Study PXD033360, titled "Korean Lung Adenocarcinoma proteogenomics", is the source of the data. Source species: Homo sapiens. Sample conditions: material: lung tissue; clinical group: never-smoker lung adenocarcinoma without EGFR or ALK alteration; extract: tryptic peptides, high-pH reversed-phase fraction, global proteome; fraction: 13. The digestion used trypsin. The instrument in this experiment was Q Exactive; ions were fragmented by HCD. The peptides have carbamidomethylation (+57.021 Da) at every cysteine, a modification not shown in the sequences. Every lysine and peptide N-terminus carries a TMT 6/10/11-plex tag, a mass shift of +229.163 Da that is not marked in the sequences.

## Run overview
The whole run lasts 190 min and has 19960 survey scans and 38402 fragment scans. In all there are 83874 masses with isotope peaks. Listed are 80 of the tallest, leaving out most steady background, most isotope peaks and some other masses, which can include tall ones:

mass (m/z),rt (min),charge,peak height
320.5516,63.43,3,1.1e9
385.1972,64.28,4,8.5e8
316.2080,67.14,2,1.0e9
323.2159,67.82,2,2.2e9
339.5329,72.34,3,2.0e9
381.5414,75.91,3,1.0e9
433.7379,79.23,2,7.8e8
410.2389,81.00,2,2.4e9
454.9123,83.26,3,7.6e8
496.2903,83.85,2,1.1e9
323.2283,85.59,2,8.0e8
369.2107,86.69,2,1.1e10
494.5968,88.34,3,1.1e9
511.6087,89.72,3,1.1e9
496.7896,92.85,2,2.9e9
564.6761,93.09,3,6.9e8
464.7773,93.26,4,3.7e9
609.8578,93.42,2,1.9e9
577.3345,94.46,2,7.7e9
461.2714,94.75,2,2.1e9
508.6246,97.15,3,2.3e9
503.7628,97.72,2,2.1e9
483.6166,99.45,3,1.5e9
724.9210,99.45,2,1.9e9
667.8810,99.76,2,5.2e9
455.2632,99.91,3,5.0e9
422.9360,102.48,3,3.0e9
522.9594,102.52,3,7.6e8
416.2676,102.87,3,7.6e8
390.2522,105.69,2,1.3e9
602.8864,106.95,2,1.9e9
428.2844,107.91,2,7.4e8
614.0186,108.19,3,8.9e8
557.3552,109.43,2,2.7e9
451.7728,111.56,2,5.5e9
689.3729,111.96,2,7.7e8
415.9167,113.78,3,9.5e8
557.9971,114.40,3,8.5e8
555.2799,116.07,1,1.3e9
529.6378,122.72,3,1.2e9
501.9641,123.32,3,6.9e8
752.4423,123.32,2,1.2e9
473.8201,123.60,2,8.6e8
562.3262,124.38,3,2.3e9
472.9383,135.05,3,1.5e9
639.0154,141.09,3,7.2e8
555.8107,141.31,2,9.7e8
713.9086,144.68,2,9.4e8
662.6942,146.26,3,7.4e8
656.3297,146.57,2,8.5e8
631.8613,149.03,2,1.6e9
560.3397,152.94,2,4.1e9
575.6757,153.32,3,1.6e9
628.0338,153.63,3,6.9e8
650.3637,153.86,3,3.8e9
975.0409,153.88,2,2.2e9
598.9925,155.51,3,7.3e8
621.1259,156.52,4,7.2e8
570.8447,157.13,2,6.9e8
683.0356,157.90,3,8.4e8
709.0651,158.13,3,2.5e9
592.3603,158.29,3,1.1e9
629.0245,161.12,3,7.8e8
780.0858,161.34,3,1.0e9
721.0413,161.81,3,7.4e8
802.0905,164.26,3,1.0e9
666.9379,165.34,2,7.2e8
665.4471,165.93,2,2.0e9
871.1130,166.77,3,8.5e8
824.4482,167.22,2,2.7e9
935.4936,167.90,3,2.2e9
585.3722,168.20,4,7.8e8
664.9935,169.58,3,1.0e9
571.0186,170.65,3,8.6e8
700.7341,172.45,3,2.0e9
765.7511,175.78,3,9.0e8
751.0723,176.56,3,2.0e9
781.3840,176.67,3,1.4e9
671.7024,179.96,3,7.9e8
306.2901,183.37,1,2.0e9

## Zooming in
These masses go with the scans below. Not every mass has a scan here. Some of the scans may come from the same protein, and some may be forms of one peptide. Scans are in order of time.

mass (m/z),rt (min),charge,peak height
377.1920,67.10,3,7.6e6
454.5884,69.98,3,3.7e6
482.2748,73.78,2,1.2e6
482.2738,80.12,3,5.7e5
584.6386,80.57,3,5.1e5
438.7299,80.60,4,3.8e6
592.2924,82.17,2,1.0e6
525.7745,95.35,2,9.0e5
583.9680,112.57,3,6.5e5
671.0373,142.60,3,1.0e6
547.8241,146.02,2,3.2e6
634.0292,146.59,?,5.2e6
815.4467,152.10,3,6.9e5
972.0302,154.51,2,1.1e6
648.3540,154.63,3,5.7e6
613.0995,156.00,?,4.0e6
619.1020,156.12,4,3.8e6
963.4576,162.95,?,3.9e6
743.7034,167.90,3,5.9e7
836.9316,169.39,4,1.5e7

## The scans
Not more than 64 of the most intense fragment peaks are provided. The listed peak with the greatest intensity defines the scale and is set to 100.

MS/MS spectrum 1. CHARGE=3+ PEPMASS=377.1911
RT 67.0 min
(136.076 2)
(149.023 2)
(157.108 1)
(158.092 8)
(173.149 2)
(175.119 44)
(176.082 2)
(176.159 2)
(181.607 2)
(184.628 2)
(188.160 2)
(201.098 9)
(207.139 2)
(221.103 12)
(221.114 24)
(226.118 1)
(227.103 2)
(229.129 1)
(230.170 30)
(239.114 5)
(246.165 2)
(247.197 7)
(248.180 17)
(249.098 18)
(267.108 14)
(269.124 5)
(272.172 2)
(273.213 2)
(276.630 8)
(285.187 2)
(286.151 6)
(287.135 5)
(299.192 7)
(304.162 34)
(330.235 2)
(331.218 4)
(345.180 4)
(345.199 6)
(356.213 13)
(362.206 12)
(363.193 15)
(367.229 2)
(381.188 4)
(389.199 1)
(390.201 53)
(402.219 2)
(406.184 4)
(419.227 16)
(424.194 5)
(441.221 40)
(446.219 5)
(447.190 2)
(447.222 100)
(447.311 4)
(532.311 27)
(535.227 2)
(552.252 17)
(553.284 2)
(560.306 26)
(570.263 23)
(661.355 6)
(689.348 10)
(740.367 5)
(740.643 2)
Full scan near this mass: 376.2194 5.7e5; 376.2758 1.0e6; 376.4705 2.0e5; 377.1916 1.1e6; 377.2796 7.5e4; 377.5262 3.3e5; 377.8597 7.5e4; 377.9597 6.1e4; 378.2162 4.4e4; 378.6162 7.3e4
Marked peaks: y1 = 175.119, y2 = 304.162, y3 = 441.221, y3^2 = 221.114, y4 = 570.263, y6 = 740.367, b1 = 390.201, b2 = 447.222, b3 = 560.306, b4 = 689.348, y1-H2O = 157.108, y1-NH3 = 158.092, y2-H2O = 286.151, y2-NH3 = 287.135, y3-NH3 = 424.194, y4-H2O = 552.252, y4-H2O^2 = 276.630, a1 = 362.206, a2 = 419.227, a3 = 532.311, a4 = 661.355, internal EH-CO = 239.114, internal EH-H2O = 249.098, internal EH = 267.108, tag ion = 230.170
Leading candidate: CGLEHER (very high, 99%)

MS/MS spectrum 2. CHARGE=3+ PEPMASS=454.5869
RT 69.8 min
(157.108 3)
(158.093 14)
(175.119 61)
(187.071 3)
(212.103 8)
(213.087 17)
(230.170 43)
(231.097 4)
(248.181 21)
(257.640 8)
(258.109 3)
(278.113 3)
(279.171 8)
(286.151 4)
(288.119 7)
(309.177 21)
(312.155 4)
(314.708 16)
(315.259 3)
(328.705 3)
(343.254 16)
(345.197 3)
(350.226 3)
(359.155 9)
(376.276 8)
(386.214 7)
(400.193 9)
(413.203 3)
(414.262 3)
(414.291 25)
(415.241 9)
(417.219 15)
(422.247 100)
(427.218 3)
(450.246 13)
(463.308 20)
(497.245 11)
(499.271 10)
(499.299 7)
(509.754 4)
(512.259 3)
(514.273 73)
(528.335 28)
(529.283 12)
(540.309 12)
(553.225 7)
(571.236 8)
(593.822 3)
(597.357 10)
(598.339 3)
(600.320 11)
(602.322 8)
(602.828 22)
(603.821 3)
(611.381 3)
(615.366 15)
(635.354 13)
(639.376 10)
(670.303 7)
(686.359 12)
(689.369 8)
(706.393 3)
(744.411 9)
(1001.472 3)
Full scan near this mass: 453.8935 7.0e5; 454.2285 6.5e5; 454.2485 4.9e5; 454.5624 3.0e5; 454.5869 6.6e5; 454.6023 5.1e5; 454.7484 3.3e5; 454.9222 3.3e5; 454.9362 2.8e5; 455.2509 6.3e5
Marked peaks: y1 = 175.119, y5^2 = 309.177, y7^2 = 417.219, y9^2 = 509.754, b1 = 343.254, b2 = 414.291, b3 = 528.335, b4 = 615.366, b5 = 744.411, b9^2 = 593.822, y1-H2O = 157.108, y1-NH3 = 158.093, y3-NH3 = 415.241, y4-NH3 = 529.283, y5-NH3 = 600.320, y9-NH3 = 1001.472, b4-H2O = 597.357, b4-NH3 = 598.339, a1 = 315.259, internal SEA = 288.119, tag ion = 230.170
Leading candidate: LANSEANTRR at M+1 (very high, 99%)

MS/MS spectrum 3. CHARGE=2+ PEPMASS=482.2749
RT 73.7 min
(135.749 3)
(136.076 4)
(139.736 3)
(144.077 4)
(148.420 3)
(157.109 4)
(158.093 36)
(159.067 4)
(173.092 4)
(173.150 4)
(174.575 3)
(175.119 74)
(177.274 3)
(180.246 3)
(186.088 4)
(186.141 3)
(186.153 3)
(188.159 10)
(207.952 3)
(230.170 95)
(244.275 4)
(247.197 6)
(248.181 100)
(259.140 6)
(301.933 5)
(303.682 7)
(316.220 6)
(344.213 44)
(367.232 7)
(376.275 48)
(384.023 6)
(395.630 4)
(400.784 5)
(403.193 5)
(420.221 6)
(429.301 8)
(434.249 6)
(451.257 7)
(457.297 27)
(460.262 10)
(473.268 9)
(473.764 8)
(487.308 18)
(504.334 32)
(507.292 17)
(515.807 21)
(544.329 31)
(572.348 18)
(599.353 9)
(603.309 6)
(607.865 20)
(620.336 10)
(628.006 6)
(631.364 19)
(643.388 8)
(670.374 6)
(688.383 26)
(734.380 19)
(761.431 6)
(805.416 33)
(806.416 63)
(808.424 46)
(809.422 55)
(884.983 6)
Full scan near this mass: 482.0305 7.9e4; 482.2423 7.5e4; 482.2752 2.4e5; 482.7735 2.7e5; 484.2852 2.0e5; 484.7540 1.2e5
Marked peaks: y1 = 175.119, y4 = 420.221, y6 = 620.336, b1 = 344.213, b2 = 457.297, b3 = 544.329, b4 = 631.364, b5 = 688.383, y1-H2O = 157.109, y1-NH3 = 158.093, y2-NH3 = 259.140, y4-NH3 = 403.193, y6-NH3 = 603.309, b5-H2O = 670.374, a1 = 316.220, a2 = 429.301, parent-H2O^2 = 473.268, parent-NH3^2 = 473.764, tag ion = 230.170
Leading candidate: NLSSGTR (moderate, 75%); alternatively NISSGTR (very low, 20%)
Leucine and isoleucine cannot be told apart here.

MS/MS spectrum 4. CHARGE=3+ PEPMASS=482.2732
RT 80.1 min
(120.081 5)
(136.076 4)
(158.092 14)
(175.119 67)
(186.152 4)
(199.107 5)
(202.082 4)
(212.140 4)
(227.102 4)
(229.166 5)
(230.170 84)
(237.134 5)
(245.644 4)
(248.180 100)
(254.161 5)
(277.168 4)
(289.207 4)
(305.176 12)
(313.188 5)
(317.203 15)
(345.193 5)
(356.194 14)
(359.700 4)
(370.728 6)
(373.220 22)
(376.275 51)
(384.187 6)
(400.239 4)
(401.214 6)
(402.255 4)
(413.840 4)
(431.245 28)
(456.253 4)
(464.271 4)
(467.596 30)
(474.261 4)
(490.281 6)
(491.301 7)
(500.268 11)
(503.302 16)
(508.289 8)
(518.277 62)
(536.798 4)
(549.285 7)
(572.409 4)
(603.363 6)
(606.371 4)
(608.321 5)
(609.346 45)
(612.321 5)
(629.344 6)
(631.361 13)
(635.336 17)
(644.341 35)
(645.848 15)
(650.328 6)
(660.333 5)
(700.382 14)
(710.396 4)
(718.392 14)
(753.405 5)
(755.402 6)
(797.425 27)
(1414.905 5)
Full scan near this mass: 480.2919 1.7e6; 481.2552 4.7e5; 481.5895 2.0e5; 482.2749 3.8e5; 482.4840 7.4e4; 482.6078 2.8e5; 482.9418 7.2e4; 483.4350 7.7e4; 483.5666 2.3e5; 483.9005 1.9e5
Marked peaks: y1 = 175.119, y3 = 373.220, y8^2 = 464.271, b1 = 317.203, b2 = 431.245, b3 = 518.277, b4 = 631.361, b5 = 718.392, b8^2 = 536.798, y1-NH3 = 158.092, y3-NH3 = 356.194, y5-NH3 = 609.346, y5-NH3^2 = 305.176, y6-NH3 = 710.396, y7-NH3 = 797.425, b3-H2O = 500.268, b5-H2O = 700.382, a1 = 289.207, a3 = 490.281, a4 = 603.363, internal TP = 199.107, internal NS = 202.082, internal PR = 254.161, tag ion = 230.170
Leading candidate: SNSLSTPRPTR (very high, 99%)

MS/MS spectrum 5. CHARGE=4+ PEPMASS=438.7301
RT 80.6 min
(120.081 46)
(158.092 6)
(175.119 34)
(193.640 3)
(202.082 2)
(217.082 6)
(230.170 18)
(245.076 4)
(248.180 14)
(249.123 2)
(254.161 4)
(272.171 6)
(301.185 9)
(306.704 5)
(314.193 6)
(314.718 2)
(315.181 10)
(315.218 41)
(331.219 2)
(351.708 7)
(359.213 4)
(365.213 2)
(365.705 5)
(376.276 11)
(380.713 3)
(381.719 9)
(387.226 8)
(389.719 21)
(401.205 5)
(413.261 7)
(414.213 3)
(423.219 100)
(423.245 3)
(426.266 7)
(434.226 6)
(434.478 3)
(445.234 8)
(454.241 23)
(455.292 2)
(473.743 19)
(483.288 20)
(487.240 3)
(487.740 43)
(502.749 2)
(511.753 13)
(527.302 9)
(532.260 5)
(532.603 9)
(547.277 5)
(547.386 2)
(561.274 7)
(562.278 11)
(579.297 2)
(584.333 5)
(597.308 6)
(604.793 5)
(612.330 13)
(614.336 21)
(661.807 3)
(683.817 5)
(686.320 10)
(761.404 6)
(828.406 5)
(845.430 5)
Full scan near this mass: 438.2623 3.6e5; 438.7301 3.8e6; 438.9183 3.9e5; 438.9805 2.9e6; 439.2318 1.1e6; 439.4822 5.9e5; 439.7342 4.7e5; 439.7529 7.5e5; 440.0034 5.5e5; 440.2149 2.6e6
Marked peaks: y1 = 175.119, y2 = 331.219, y6^2 = 389.719, y7^2 = 454.241, y8^2 = 511.753, y9^2 = 562.278, y12^2 = 683.817, b1^2 = 193.640, b4^2 = 315.181, b5^2 = 365.705, b6 = 845.430, b6^2 = 423.219, b7^2 = 487.740, b8^2 = 561.274, b9^2 = 604.793, b10^2 = 661.807, y1-NH3 = 158.092, y2-NH3 = 314.193, y3-NH3 = 413.261, y4-NH3 = 527.302, y5-NH3 = 614.336, y6-NH3 = 761.404, y6-H2O^2 = 380.713, y7-H2O^2 = 445.234, y8-H2O^2 = 502.749, b2-NH3 = 426.266, b3-NH3 = 483.288, b4-NH3 = 612.330, b6-NH3 = 828.406, b6-H2O^2 = 414.213, parent-H2O^4 = 434.226, internal SN = 202.082, internal TD = 217.082, internal DE = 245.076, immonium F = 120.081, tag ion = 230.170, parent-H2O^4 isotope = 434.478
Leading candidate: RGGETDEFSNVRR (very high, 99%)

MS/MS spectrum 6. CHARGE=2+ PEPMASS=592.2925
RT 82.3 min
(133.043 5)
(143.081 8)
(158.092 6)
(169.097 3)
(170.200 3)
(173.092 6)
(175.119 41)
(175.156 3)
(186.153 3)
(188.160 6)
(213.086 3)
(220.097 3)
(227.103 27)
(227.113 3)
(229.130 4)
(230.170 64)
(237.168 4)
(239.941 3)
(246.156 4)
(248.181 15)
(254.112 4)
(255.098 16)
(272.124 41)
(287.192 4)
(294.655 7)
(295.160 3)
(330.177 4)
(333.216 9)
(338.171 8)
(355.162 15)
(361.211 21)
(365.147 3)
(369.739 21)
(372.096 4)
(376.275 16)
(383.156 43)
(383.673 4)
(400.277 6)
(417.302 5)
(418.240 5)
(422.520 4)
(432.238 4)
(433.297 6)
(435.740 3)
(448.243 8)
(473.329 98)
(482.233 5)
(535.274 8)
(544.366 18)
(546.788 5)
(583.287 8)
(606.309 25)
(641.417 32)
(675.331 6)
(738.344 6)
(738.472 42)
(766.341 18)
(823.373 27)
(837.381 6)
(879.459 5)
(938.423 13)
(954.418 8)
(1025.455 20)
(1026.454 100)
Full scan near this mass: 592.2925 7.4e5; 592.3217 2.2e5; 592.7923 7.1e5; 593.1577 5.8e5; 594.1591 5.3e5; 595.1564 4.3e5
Marked peaks: y1 = 175.119, y2 = 246.156, y4 = 418.240, y8 = 823.373, b1 = 361.211, b2 = 448.243, b3 = 535.274, b4 = 606.309, b5 = 766.341, b6 = 837.381, b7 = 938.423, y1-NH3 = 158.092, y2-NH3 = 229.130, y3-NH3 = 330.177, a1 = 333.216, a5 = 738.344, parent-H2O^2 = 583.287, immonium C(cam) = 133.043, tag ion = 230.170
Leading candidate: MSSACATAR (very high, 99%)

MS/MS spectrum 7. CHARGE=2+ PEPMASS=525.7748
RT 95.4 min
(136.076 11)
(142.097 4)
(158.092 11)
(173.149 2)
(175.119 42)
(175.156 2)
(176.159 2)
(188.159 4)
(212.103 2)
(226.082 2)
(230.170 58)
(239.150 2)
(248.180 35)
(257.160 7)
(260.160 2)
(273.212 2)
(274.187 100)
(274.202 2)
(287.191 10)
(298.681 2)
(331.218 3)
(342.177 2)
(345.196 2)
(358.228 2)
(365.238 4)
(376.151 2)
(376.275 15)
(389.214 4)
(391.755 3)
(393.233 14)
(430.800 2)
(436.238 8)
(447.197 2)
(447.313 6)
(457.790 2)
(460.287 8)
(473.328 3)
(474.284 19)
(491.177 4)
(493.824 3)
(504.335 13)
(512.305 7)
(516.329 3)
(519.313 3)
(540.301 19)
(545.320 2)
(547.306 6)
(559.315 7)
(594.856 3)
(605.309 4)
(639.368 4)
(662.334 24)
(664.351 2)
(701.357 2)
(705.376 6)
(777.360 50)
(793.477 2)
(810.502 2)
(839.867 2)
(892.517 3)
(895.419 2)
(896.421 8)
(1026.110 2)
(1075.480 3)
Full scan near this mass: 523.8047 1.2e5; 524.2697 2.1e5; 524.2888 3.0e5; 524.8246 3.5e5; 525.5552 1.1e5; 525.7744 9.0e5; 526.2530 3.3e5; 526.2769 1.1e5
Marked peaks: y1 = 175.119, y2 = 274.187, y3 = 389.214, b1 = 287.191, b3 = 547.306, b4 = 662.334, b5 = 777.360, y1-NH3 = 158.092, y2-NH3 = 257.160, a3 = 519.313, internal PYD = 376.151, internal PYDD = 491.177, immonium Y = 136.076, tag ion = 230.170
Leading candidate: GPYDDVR (high, 90%)

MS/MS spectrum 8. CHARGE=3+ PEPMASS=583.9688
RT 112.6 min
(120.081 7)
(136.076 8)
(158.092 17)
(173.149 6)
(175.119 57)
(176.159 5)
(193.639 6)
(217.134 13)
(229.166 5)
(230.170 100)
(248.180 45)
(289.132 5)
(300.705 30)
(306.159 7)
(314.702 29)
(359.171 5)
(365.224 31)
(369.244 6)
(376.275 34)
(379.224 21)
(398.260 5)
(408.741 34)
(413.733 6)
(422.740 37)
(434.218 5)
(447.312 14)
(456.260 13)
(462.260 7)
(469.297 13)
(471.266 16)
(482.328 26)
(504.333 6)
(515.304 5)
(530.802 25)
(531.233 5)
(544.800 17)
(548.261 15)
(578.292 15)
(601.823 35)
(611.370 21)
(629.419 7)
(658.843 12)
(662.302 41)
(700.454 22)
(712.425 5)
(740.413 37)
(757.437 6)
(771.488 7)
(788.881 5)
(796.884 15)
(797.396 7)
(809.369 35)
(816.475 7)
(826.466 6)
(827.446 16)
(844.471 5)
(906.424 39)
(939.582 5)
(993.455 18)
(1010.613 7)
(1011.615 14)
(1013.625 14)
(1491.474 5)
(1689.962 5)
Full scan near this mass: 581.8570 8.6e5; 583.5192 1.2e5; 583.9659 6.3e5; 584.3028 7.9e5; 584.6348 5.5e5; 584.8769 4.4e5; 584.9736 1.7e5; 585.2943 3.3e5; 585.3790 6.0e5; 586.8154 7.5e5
Marked peaks: y1 = 175.119, y2 = 306.159, y3 = 434.218, y4 = 548.261, y5 = 662.302, y6 = 809.369, y7 = 906.424, y8 = 993.455, b1^2 = 193.639, b3^2 = 314.702, b4 = 757.437, b4^2 = 379.224, b5 = 844.471, b5^2 = 422.740, b6^2 = 471.266, b7^2 = 544.800, b8^2 = 601.823, b9^2 = 658.843, y1-NH3 = 158.092, y2-NH3 = 289.132, y4-NH3 = 531.233, b2-NH3 = 482.328, b3-NH3 = 611.370, b4-NH3 = 740.413, b5-H2O = 826.466, b5-NH3 = 827.446, b5-H2O^2 = 413.733, b6-H2O^2 = 462.260, a5 = 816.475, parent-NH3^3 = 578.292, internal PFN = 359.171, immonium F = 120.081, tag ion = 230.170
Leading candidate: RLEESPFNNQMR (very high, 99%)

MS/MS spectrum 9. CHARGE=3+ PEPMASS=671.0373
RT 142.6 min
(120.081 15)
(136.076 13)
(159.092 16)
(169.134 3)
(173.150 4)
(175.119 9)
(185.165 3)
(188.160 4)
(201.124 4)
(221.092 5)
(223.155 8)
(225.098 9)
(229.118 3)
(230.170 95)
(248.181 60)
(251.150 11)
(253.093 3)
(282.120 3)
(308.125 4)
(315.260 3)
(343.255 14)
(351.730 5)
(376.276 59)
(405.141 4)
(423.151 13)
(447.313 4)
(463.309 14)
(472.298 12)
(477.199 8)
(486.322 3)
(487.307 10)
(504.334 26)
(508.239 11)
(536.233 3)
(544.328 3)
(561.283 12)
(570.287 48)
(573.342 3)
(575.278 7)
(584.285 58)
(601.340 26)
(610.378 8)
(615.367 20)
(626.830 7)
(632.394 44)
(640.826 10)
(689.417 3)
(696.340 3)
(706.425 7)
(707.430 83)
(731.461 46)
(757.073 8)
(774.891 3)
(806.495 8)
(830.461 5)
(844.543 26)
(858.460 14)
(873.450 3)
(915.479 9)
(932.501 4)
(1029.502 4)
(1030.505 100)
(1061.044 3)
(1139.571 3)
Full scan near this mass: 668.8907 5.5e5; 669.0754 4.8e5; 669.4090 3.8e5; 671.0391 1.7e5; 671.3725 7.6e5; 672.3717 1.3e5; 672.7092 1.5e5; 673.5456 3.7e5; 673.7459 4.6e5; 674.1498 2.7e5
Marked peaks: y1 = 376.276, y2 = 504.334, y3 = 632.394, y4 = 731.461, y5 = 844.543, b1 = 343.255, b2 = 472.298, b3 = 601.340, b5 = 858.460, b6 = 915.479, b7 = 1030.505, b8^2 = 584.285, b9^2 = 640.826, y2-H2O = 486.322, y2-NH3 = 487.307, y3-NH3 = 615.367, b8-H2O^2 = 575.278, a1 = 315.260, a3 = 573.342, a5 = 830.461, internal HL-CO = 223.155, internal DH-CO = 225.098, internal HL = 251.150, internal DH = 253.093, immonium W = 159.092, tag ion = 230.170
Leading candidate: LEEAWGDHLVQQK (very high, 99%)

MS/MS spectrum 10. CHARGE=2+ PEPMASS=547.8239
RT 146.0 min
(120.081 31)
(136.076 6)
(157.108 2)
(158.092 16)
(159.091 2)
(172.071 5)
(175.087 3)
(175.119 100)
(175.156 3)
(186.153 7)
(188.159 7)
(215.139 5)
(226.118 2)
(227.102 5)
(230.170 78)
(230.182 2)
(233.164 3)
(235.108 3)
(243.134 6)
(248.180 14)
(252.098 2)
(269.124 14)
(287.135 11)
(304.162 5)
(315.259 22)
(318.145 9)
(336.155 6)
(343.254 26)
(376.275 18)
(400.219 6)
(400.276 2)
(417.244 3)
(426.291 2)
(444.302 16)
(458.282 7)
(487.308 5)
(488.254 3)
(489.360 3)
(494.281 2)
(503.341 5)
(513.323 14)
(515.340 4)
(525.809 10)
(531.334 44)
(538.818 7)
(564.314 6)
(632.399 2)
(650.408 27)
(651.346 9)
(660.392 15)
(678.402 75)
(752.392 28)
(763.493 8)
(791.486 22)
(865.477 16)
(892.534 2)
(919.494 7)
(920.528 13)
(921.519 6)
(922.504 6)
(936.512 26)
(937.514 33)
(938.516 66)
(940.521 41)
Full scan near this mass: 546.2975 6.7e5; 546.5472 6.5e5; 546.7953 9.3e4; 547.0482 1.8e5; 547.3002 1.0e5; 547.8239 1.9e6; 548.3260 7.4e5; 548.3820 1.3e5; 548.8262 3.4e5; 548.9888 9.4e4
Marked peaks: y1 = 175.119, y2 = 304.162, y3 = 417.244, y4 = 564.314, y5 = 651.346, y6 = 752.392, b1 = 343.254, b2 = 444.302, b3 = 531.334, b4 = 678.402, b5 = 791.486, b6 = 920.528, y1-H2O = 157.108, y1-NH3 = 158.092, y2-NH3 = 287.135, y3-NH3 = 400.219, b2-H2O = 426.291, b3-H2O = 513.323, b4-H2O = 660.392, a1 = 315.259, a3 = 503.341, a4 = 650.408, a5 = 763.493, a6 = 892.534, parent-H2O^2 = 538.818, internal IE-CO = 215.139, internal SF = 235.108, internal IE = 243.134, internal TSF-H2O = 318.145, internal TSF = 336.155, immonium F = 120.081, tag ion = 230.170
Leading candidate: LTSFIER (very high, 99%)

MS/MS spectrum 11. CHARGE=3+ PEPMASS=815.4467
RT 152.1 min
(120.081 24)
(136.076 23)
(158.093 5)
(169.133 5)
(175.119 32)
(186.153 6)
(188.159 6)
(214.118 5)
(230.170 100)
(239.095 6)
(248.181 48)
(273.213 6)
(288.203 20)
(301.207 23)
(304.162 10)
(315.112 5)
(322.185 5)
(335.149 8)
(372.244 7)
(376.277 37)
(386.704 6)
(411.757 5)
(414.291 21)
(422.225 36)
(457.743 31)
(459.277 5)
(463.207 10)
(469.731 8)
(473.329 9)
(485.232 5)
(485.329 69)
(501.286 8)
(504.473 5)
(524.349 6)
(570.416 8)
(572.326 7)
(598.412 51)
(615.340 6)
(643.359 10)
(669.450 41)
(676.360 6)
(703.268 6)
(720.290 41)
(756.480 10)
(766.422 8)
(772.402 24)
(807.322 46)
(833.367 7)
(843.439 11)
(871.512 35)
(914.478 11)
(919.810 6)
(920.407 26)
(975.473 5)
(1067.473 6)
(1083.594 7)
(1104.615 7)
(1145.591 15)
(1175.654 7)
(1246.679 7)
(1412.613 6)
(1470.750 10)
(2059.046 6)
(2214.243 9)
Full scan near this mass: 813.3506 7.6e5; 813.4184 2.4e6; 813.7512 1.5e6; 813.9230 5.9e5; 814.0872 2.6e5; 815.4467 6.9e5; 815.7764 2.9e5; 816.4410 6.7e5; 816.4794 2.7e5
Marked peaks: y1 = 175.119, y2 = 304.162, y8 = 1104.615, y9 = 1175.654, y10 = 1246.679, b1 = 301.207, b2 = 372.244, b3 = 501.286, b4 = 572.326, b5 = 643.359, b6 = 772.402, b7 = 843.439, b8 = 914.478, y1-NH3 = 158.093, y10-NH3^2 = 615.340, a1 = 273.213, tag ion = 230.170
Leading candidate: AAEAAEAAAAAAAAGSGKLEER (very high, 99%)

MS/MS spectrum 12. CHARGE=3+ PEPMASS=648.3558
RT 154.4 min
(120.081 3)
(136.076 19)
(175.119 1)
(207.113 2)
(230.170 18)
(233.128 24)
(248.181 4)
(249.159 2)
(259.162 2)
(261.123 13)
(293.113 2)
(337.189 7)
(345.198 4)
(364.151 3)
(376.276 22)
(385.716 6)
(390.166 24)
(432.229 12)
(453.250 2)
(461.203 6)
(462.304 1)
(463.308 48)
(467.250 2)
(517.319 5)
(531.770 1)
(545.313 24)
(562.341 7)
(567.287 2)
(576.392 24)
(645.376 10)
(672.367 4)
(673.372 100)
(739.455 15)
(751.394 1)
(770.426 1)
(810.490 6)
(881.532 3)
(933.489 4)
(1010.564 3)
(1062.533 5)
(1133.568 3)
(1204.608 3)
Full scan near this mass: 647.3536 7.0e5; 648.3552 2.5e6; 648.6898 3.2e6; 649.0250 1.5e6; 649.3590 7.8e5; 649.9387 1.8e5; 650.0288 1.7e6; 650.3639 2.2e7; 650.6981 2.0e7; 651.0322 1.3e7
Marked peaks: y1 = 376.276, y2 = 463.308, y3 = 576.392, y4 = 739.455, y5 = 810.490, y6 = 881.532, y7 = 1010.564, b1 = 345.198, b2 = 432.229, b3 = 545.313, b4 = 673.372, b5 = 770.426, b6 = 933.489, b7 = 1062.533, b8 = 1133.568, b9 = 1204.608, a3 = 517.319, a4 = 645.376, internal PY-CO = 233.128, internal PY = 261.123, internal YE = 293.113, internal YEA = 364.151, internal PYE = 390.166, internal PYEA = 461.203, immonium Y = 136.076, tag ion = 230.170
Leading candidate: DSLQPYEAAYLSK (very high, 99%)

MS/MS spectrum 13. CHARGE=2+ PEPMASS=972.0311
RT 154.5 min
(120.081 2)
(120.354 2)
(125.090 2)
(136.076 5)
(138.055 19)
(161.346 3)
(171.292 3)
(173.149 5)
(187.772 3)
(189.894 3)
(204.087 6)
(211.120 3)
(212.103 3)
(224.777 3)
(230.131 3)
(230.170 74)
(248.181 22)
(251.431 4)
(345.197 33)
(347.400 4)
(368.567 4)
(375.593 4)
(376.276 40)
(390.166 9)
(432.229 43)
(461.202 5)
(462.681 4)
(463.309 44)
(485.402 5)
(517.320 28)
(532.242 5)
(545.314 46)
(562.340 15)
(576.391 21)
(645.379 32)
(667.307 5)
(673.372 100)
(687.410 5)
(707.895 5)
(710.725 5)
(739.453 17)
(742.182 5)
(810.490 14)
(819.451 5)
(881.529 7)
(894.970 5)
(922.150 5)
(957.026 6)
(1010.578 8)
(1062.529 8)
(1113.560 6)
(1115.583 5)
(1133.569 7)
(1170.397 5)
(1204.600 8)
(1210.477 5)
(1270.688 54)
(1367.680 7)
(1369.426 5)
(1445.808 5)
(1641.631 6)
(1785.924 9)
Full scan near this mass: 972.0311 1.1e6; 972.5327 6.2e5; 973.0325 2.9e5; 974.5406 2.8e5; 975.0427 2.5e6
The same neutral mass as scan 12, in a different charge state and at about the same time. The peaks in common include scan 12's b9, y1, y2, y3, y4, y5, y6 and y7.
Marked peaks: y1 = 376.276, y2 = 463.309, y3 = 576.391, y4 = 739.453, y5 = 810.490, y6 = 881.529, y7 = 1010.578, y9 = 1270.688, b1 = 345.197, b2 = 432.229, b3 = 545.314, b4 = 673.372, b7 = 1062.529, b8 = 1133.569, b9 = 1204.600, b10 = 1367.680, a3 = 517.320, a4 = 645.379, internal PYE = 390.166, internal PYEA = 461.202, internal PYEAA = 532.242, immonium Y = 136.076, tag ion = 230.170
Leading candidate: DSLQPYEAAYLSK (very high, 99%)

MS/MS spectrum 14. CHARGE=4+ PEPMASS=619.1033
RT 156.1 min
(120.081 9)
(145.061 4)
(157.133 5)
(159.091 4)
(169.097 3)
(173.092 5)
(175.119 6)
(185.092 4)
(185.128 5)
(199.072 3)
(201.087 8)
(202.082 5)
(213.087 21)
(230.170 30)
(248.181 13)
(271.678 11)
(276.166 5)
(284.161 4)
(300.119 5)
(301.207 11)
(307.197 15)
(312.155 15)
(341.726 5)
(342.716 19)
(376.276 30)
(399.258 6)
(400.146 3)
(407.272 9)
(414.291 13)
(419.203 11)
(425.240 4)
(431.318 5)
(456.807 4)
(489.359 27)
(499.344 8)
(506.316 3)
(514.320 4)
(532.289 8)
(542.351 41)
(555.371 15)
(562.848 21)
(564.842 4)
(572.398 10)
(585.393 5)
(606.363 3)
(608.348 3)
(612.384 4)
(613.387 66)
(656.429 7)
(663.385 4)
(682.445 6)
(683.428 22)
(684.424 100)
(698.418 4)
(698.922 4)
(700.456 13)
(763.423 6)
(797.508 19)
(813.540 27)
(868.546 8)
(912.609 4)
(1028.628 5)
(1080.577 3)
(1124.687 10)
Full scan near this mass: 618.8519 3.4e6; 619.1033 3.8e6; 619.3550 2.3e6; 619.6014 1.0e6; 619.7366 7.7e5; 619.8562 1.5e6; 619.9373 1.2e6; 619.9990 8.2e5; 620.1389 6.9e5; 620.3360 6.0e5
Marked peaks: y1 = 376.276, y2 = 489.359, b1 = 301.207, b2 = 414.291, b3 = 542.351, b4 = 613.387, b5 = 684.424, b6 = 797.508, b7 = 868.546, y3-CH4SO = 572.398, y4-CH4SO = 700.456, y5-CH4SO = 813.540, y6-CH4SO = 912.609, y8-CH4SO = 1124.687, a4 = 585.393, a5 = 656.429, internal SG = 145.061, internal AL-CO = 157.133, internal AE-CO = 173.092, internal SP = 185.092, internal AL = 185.128, internal AE = 201.087, internal SGG = 202.082, internal PD = 213.087, internal SPD = 300.119, internal PDV = 312.155, internal PDVL = 425.240, tag ion = 230.170
Leading candidate: ALQAALAESGGSPDVLQM(+15.99)LK (high, 90%)

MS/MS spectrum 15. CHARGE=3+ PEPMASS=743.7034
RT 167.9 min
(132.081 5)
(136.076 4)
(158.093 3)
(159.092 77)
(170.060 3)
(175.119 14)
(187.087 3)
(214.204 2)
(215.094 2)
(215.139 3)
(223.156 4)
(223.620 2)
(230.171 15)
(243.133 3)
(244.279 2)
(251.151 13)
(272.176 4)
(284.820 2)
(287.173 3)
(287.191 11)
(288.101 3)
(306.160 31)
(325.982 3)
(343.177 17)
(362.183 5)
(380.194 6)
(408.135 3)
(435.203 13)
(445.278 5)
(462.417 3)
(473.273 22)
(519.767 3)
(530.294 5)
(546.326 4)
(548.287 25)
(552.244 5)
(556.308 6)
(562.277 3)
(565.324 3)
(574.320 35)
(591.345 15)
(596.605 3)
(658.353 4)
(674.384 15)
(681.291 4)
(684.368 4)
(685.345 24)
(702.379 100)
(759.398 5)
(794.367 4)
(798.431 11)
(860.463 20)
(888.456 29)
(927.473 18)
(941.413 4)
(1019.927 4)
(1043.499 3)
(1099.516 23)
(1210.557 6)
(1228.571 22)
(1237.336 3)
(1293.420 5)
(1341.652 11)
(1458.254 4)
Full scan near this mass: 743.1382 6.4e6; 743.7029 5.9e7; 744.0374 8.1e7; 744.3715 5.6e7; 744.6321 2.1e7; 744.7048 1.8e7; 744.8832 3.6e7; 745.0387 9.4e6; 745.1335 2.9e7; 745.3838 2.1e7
Marked peaks: y1 = 175.119, y2 = 306.160, y3 = 435.203, y4 = 548.287, y5 = 685.345, y5^2 = 343.177, y6 = 798.431, y7 = 927.473, y9 = 1099.516, y10 = 1228.571, y11 = 1341.652, b1 = 287.191, b2 = 473.273, b3 = 574.320, b4 = 702.379, b5 = 888.456, y1-NH3 = 158.093, y10-H2O = 1210.557, b3-H2O = 556.308, b4-H2O = 684.368, a2 = 445.278, a3 = 546.326, a4 = 674.384, a5 = 860.463, internal IE-CO = 215.139, internal LH-CO = 223.156, internal IE = 243.133, internal LH = 251.151, internal ELH-H2O = 362.183, internal ELH = 380.194, immonium W = 159.092, tag ion = 230.171
Leading candidate: GWTQWIEGDELHLEMR (very high, 99%)

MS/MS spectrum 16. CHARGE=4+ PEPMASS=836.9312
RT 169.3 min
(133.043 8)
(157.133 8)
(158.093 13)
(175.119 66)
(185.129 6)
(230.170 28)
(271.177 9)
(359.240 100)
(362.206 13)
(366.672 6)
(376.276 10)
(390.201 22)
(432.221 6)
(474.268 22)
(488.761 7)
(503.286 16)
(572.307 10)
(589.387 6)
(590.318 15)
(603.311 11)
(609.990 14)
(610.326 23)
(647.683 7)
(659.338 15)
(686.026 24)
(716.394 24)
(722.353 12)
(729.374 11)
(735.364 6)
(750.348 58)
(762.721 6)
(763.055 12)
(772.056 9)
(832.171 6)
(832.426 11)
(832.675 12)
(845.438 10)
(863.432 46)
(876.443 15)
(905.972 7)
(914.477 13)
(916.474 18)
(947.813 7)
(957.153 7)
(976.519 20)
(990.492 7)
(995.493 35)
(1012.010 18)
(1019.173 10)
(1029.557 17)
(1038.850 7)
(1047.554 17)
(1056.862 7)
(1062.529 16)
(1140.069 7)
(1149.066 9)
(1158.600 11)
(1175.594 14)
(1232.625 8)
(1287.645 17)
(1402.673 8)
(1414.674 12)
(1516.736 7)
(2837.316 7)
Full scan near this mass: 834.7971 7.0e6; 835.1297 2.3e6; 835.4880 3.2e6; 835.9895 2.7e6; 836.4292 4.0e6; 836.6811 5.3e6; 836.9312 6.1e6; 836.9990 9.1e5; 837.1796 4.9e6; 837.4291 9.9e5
Marked peaks: y1 = 175.119, y3 = 359.240, y4 = 474.268, y5 = 603.311, y6 = 716.394, y7 = 845.438, y8 = 916.474, y9 = 1029.557, y10 = 1158.600, y11 = 1287.645, y12 = 1402.673, y15^2 = 914.477, y15^3 = 609.990, b1 = 390.201, b2 = 503.286, b3 = 590.318, b4 = 750.348, b5 = 863.432, b6 = 976.519, b7 = 1047.554, b14^3 = 647.683, b15^3 = 686.026, b17^3 = 772.056, b20^3 = 876.443, b22^3 = 957.153, b23^3 = 995.493, b24^3 = 1019.173, b25^3 = 1056.862, y1-NH3 = 158.093, y2-NH3 = 271.177, y15-NH3^2 = 905.972, y17-NH3^2 = 1012.010, y19-NH3^2 = 1140.069, b3-H2O = 572.307, b17-NH3^2 = 1149.066, a1 = 362.206, a4 = 722.353, parent-NH3^4 = 832.171, internal LA-CO = 157.133, internal LA = 185.129, immonium C(cam) = 133.043, tag ion = 230.170, y15^3 isotope = 610.326, parent-NH3^4 isotope = 832.426, parent-NH3^4 2nd isotope = 832.675
Leading candidate: CLSCILAQQPDRLRDEELAELEDALR at M+2 (high, 95%)

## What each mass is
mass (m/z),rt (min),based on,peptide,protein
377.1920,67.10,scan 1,CGLEHER,CCDC9
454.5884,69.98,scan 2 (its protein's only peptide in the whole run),LANSEANTRR at M+1,PLEKHF2 (rests on one peptide)
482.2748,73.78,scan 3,NLSSGTR (I or L uncertain),IFT172 (or a close relative)
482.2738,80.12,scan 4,SNSLSTPRPTR,CEP170B
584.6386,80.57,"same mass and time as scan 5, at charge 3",RGGETDEFSNVRR,ACBD5
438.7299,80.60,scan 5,RGGETDEFSNVRR,ACBD5
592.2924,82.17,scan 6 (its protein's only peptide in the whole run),MSSACATAR,ANO1 (rests on one peptide)
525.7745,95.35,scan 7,GPYDDVR,ZFTRAF1
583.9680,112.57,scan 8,RLEESPFNNQMR,TEP1
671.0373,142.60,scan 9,LEEAWGDHLVQQK,IFT172
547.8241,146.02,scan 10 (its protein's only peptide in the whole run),LTSFIER,TRIO (rests on one peptide)
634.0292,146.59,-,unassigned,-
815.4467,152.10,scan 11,AAEAAEAAAAAAAAGSGKLEER,ZFTRAF1
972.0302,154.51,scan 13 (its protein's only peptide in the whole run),DSLQPYEAAYLSK,COG5 (rests on one peptide)
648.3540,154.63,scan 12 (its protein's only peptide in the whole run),DSLQPYEAAYLSK,COG5 (rests on one peptide)
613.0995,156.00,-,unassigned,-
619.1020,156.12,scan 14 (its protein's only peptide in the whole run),ALQAALAESGGSPDVLQM(+15.99)LK,TRADD (rests on one peptide)
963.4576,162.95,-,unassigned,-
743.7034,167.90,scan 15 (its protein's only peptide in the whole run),GWTQWIEGDELHLEMR,RBP1 (rests on one peptide)
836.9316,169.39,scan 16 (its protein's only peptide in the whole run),CLSCILAQQPDRLRDEELAELEDALR at M+2,TRADD (rests on one peptide)

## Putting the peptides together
- Scans 3 and 9: 2 peptides of Intraflagellar transport protein 172 homolog (IFT172, Q9UG01). These scans cover residues 340-346 and 856-868 of its 1749 residues. 1 of the peptides could also come from a close relative.
- Scans 7 and 11: 2 peptides of Zinc finger TRAF-type-containing protein 1 (ZFTRAF1, P0DTL6). These scans cover residues 83-104 and 348-354 of its 404 residues.
- Scans 14 and 16: 2 peptides of Tumor necrosis factor receptor type 1-associated DEATH domain protein (TRADD, Q15628). These scans cover residues 44-63 and 135-160 of its 312 residues.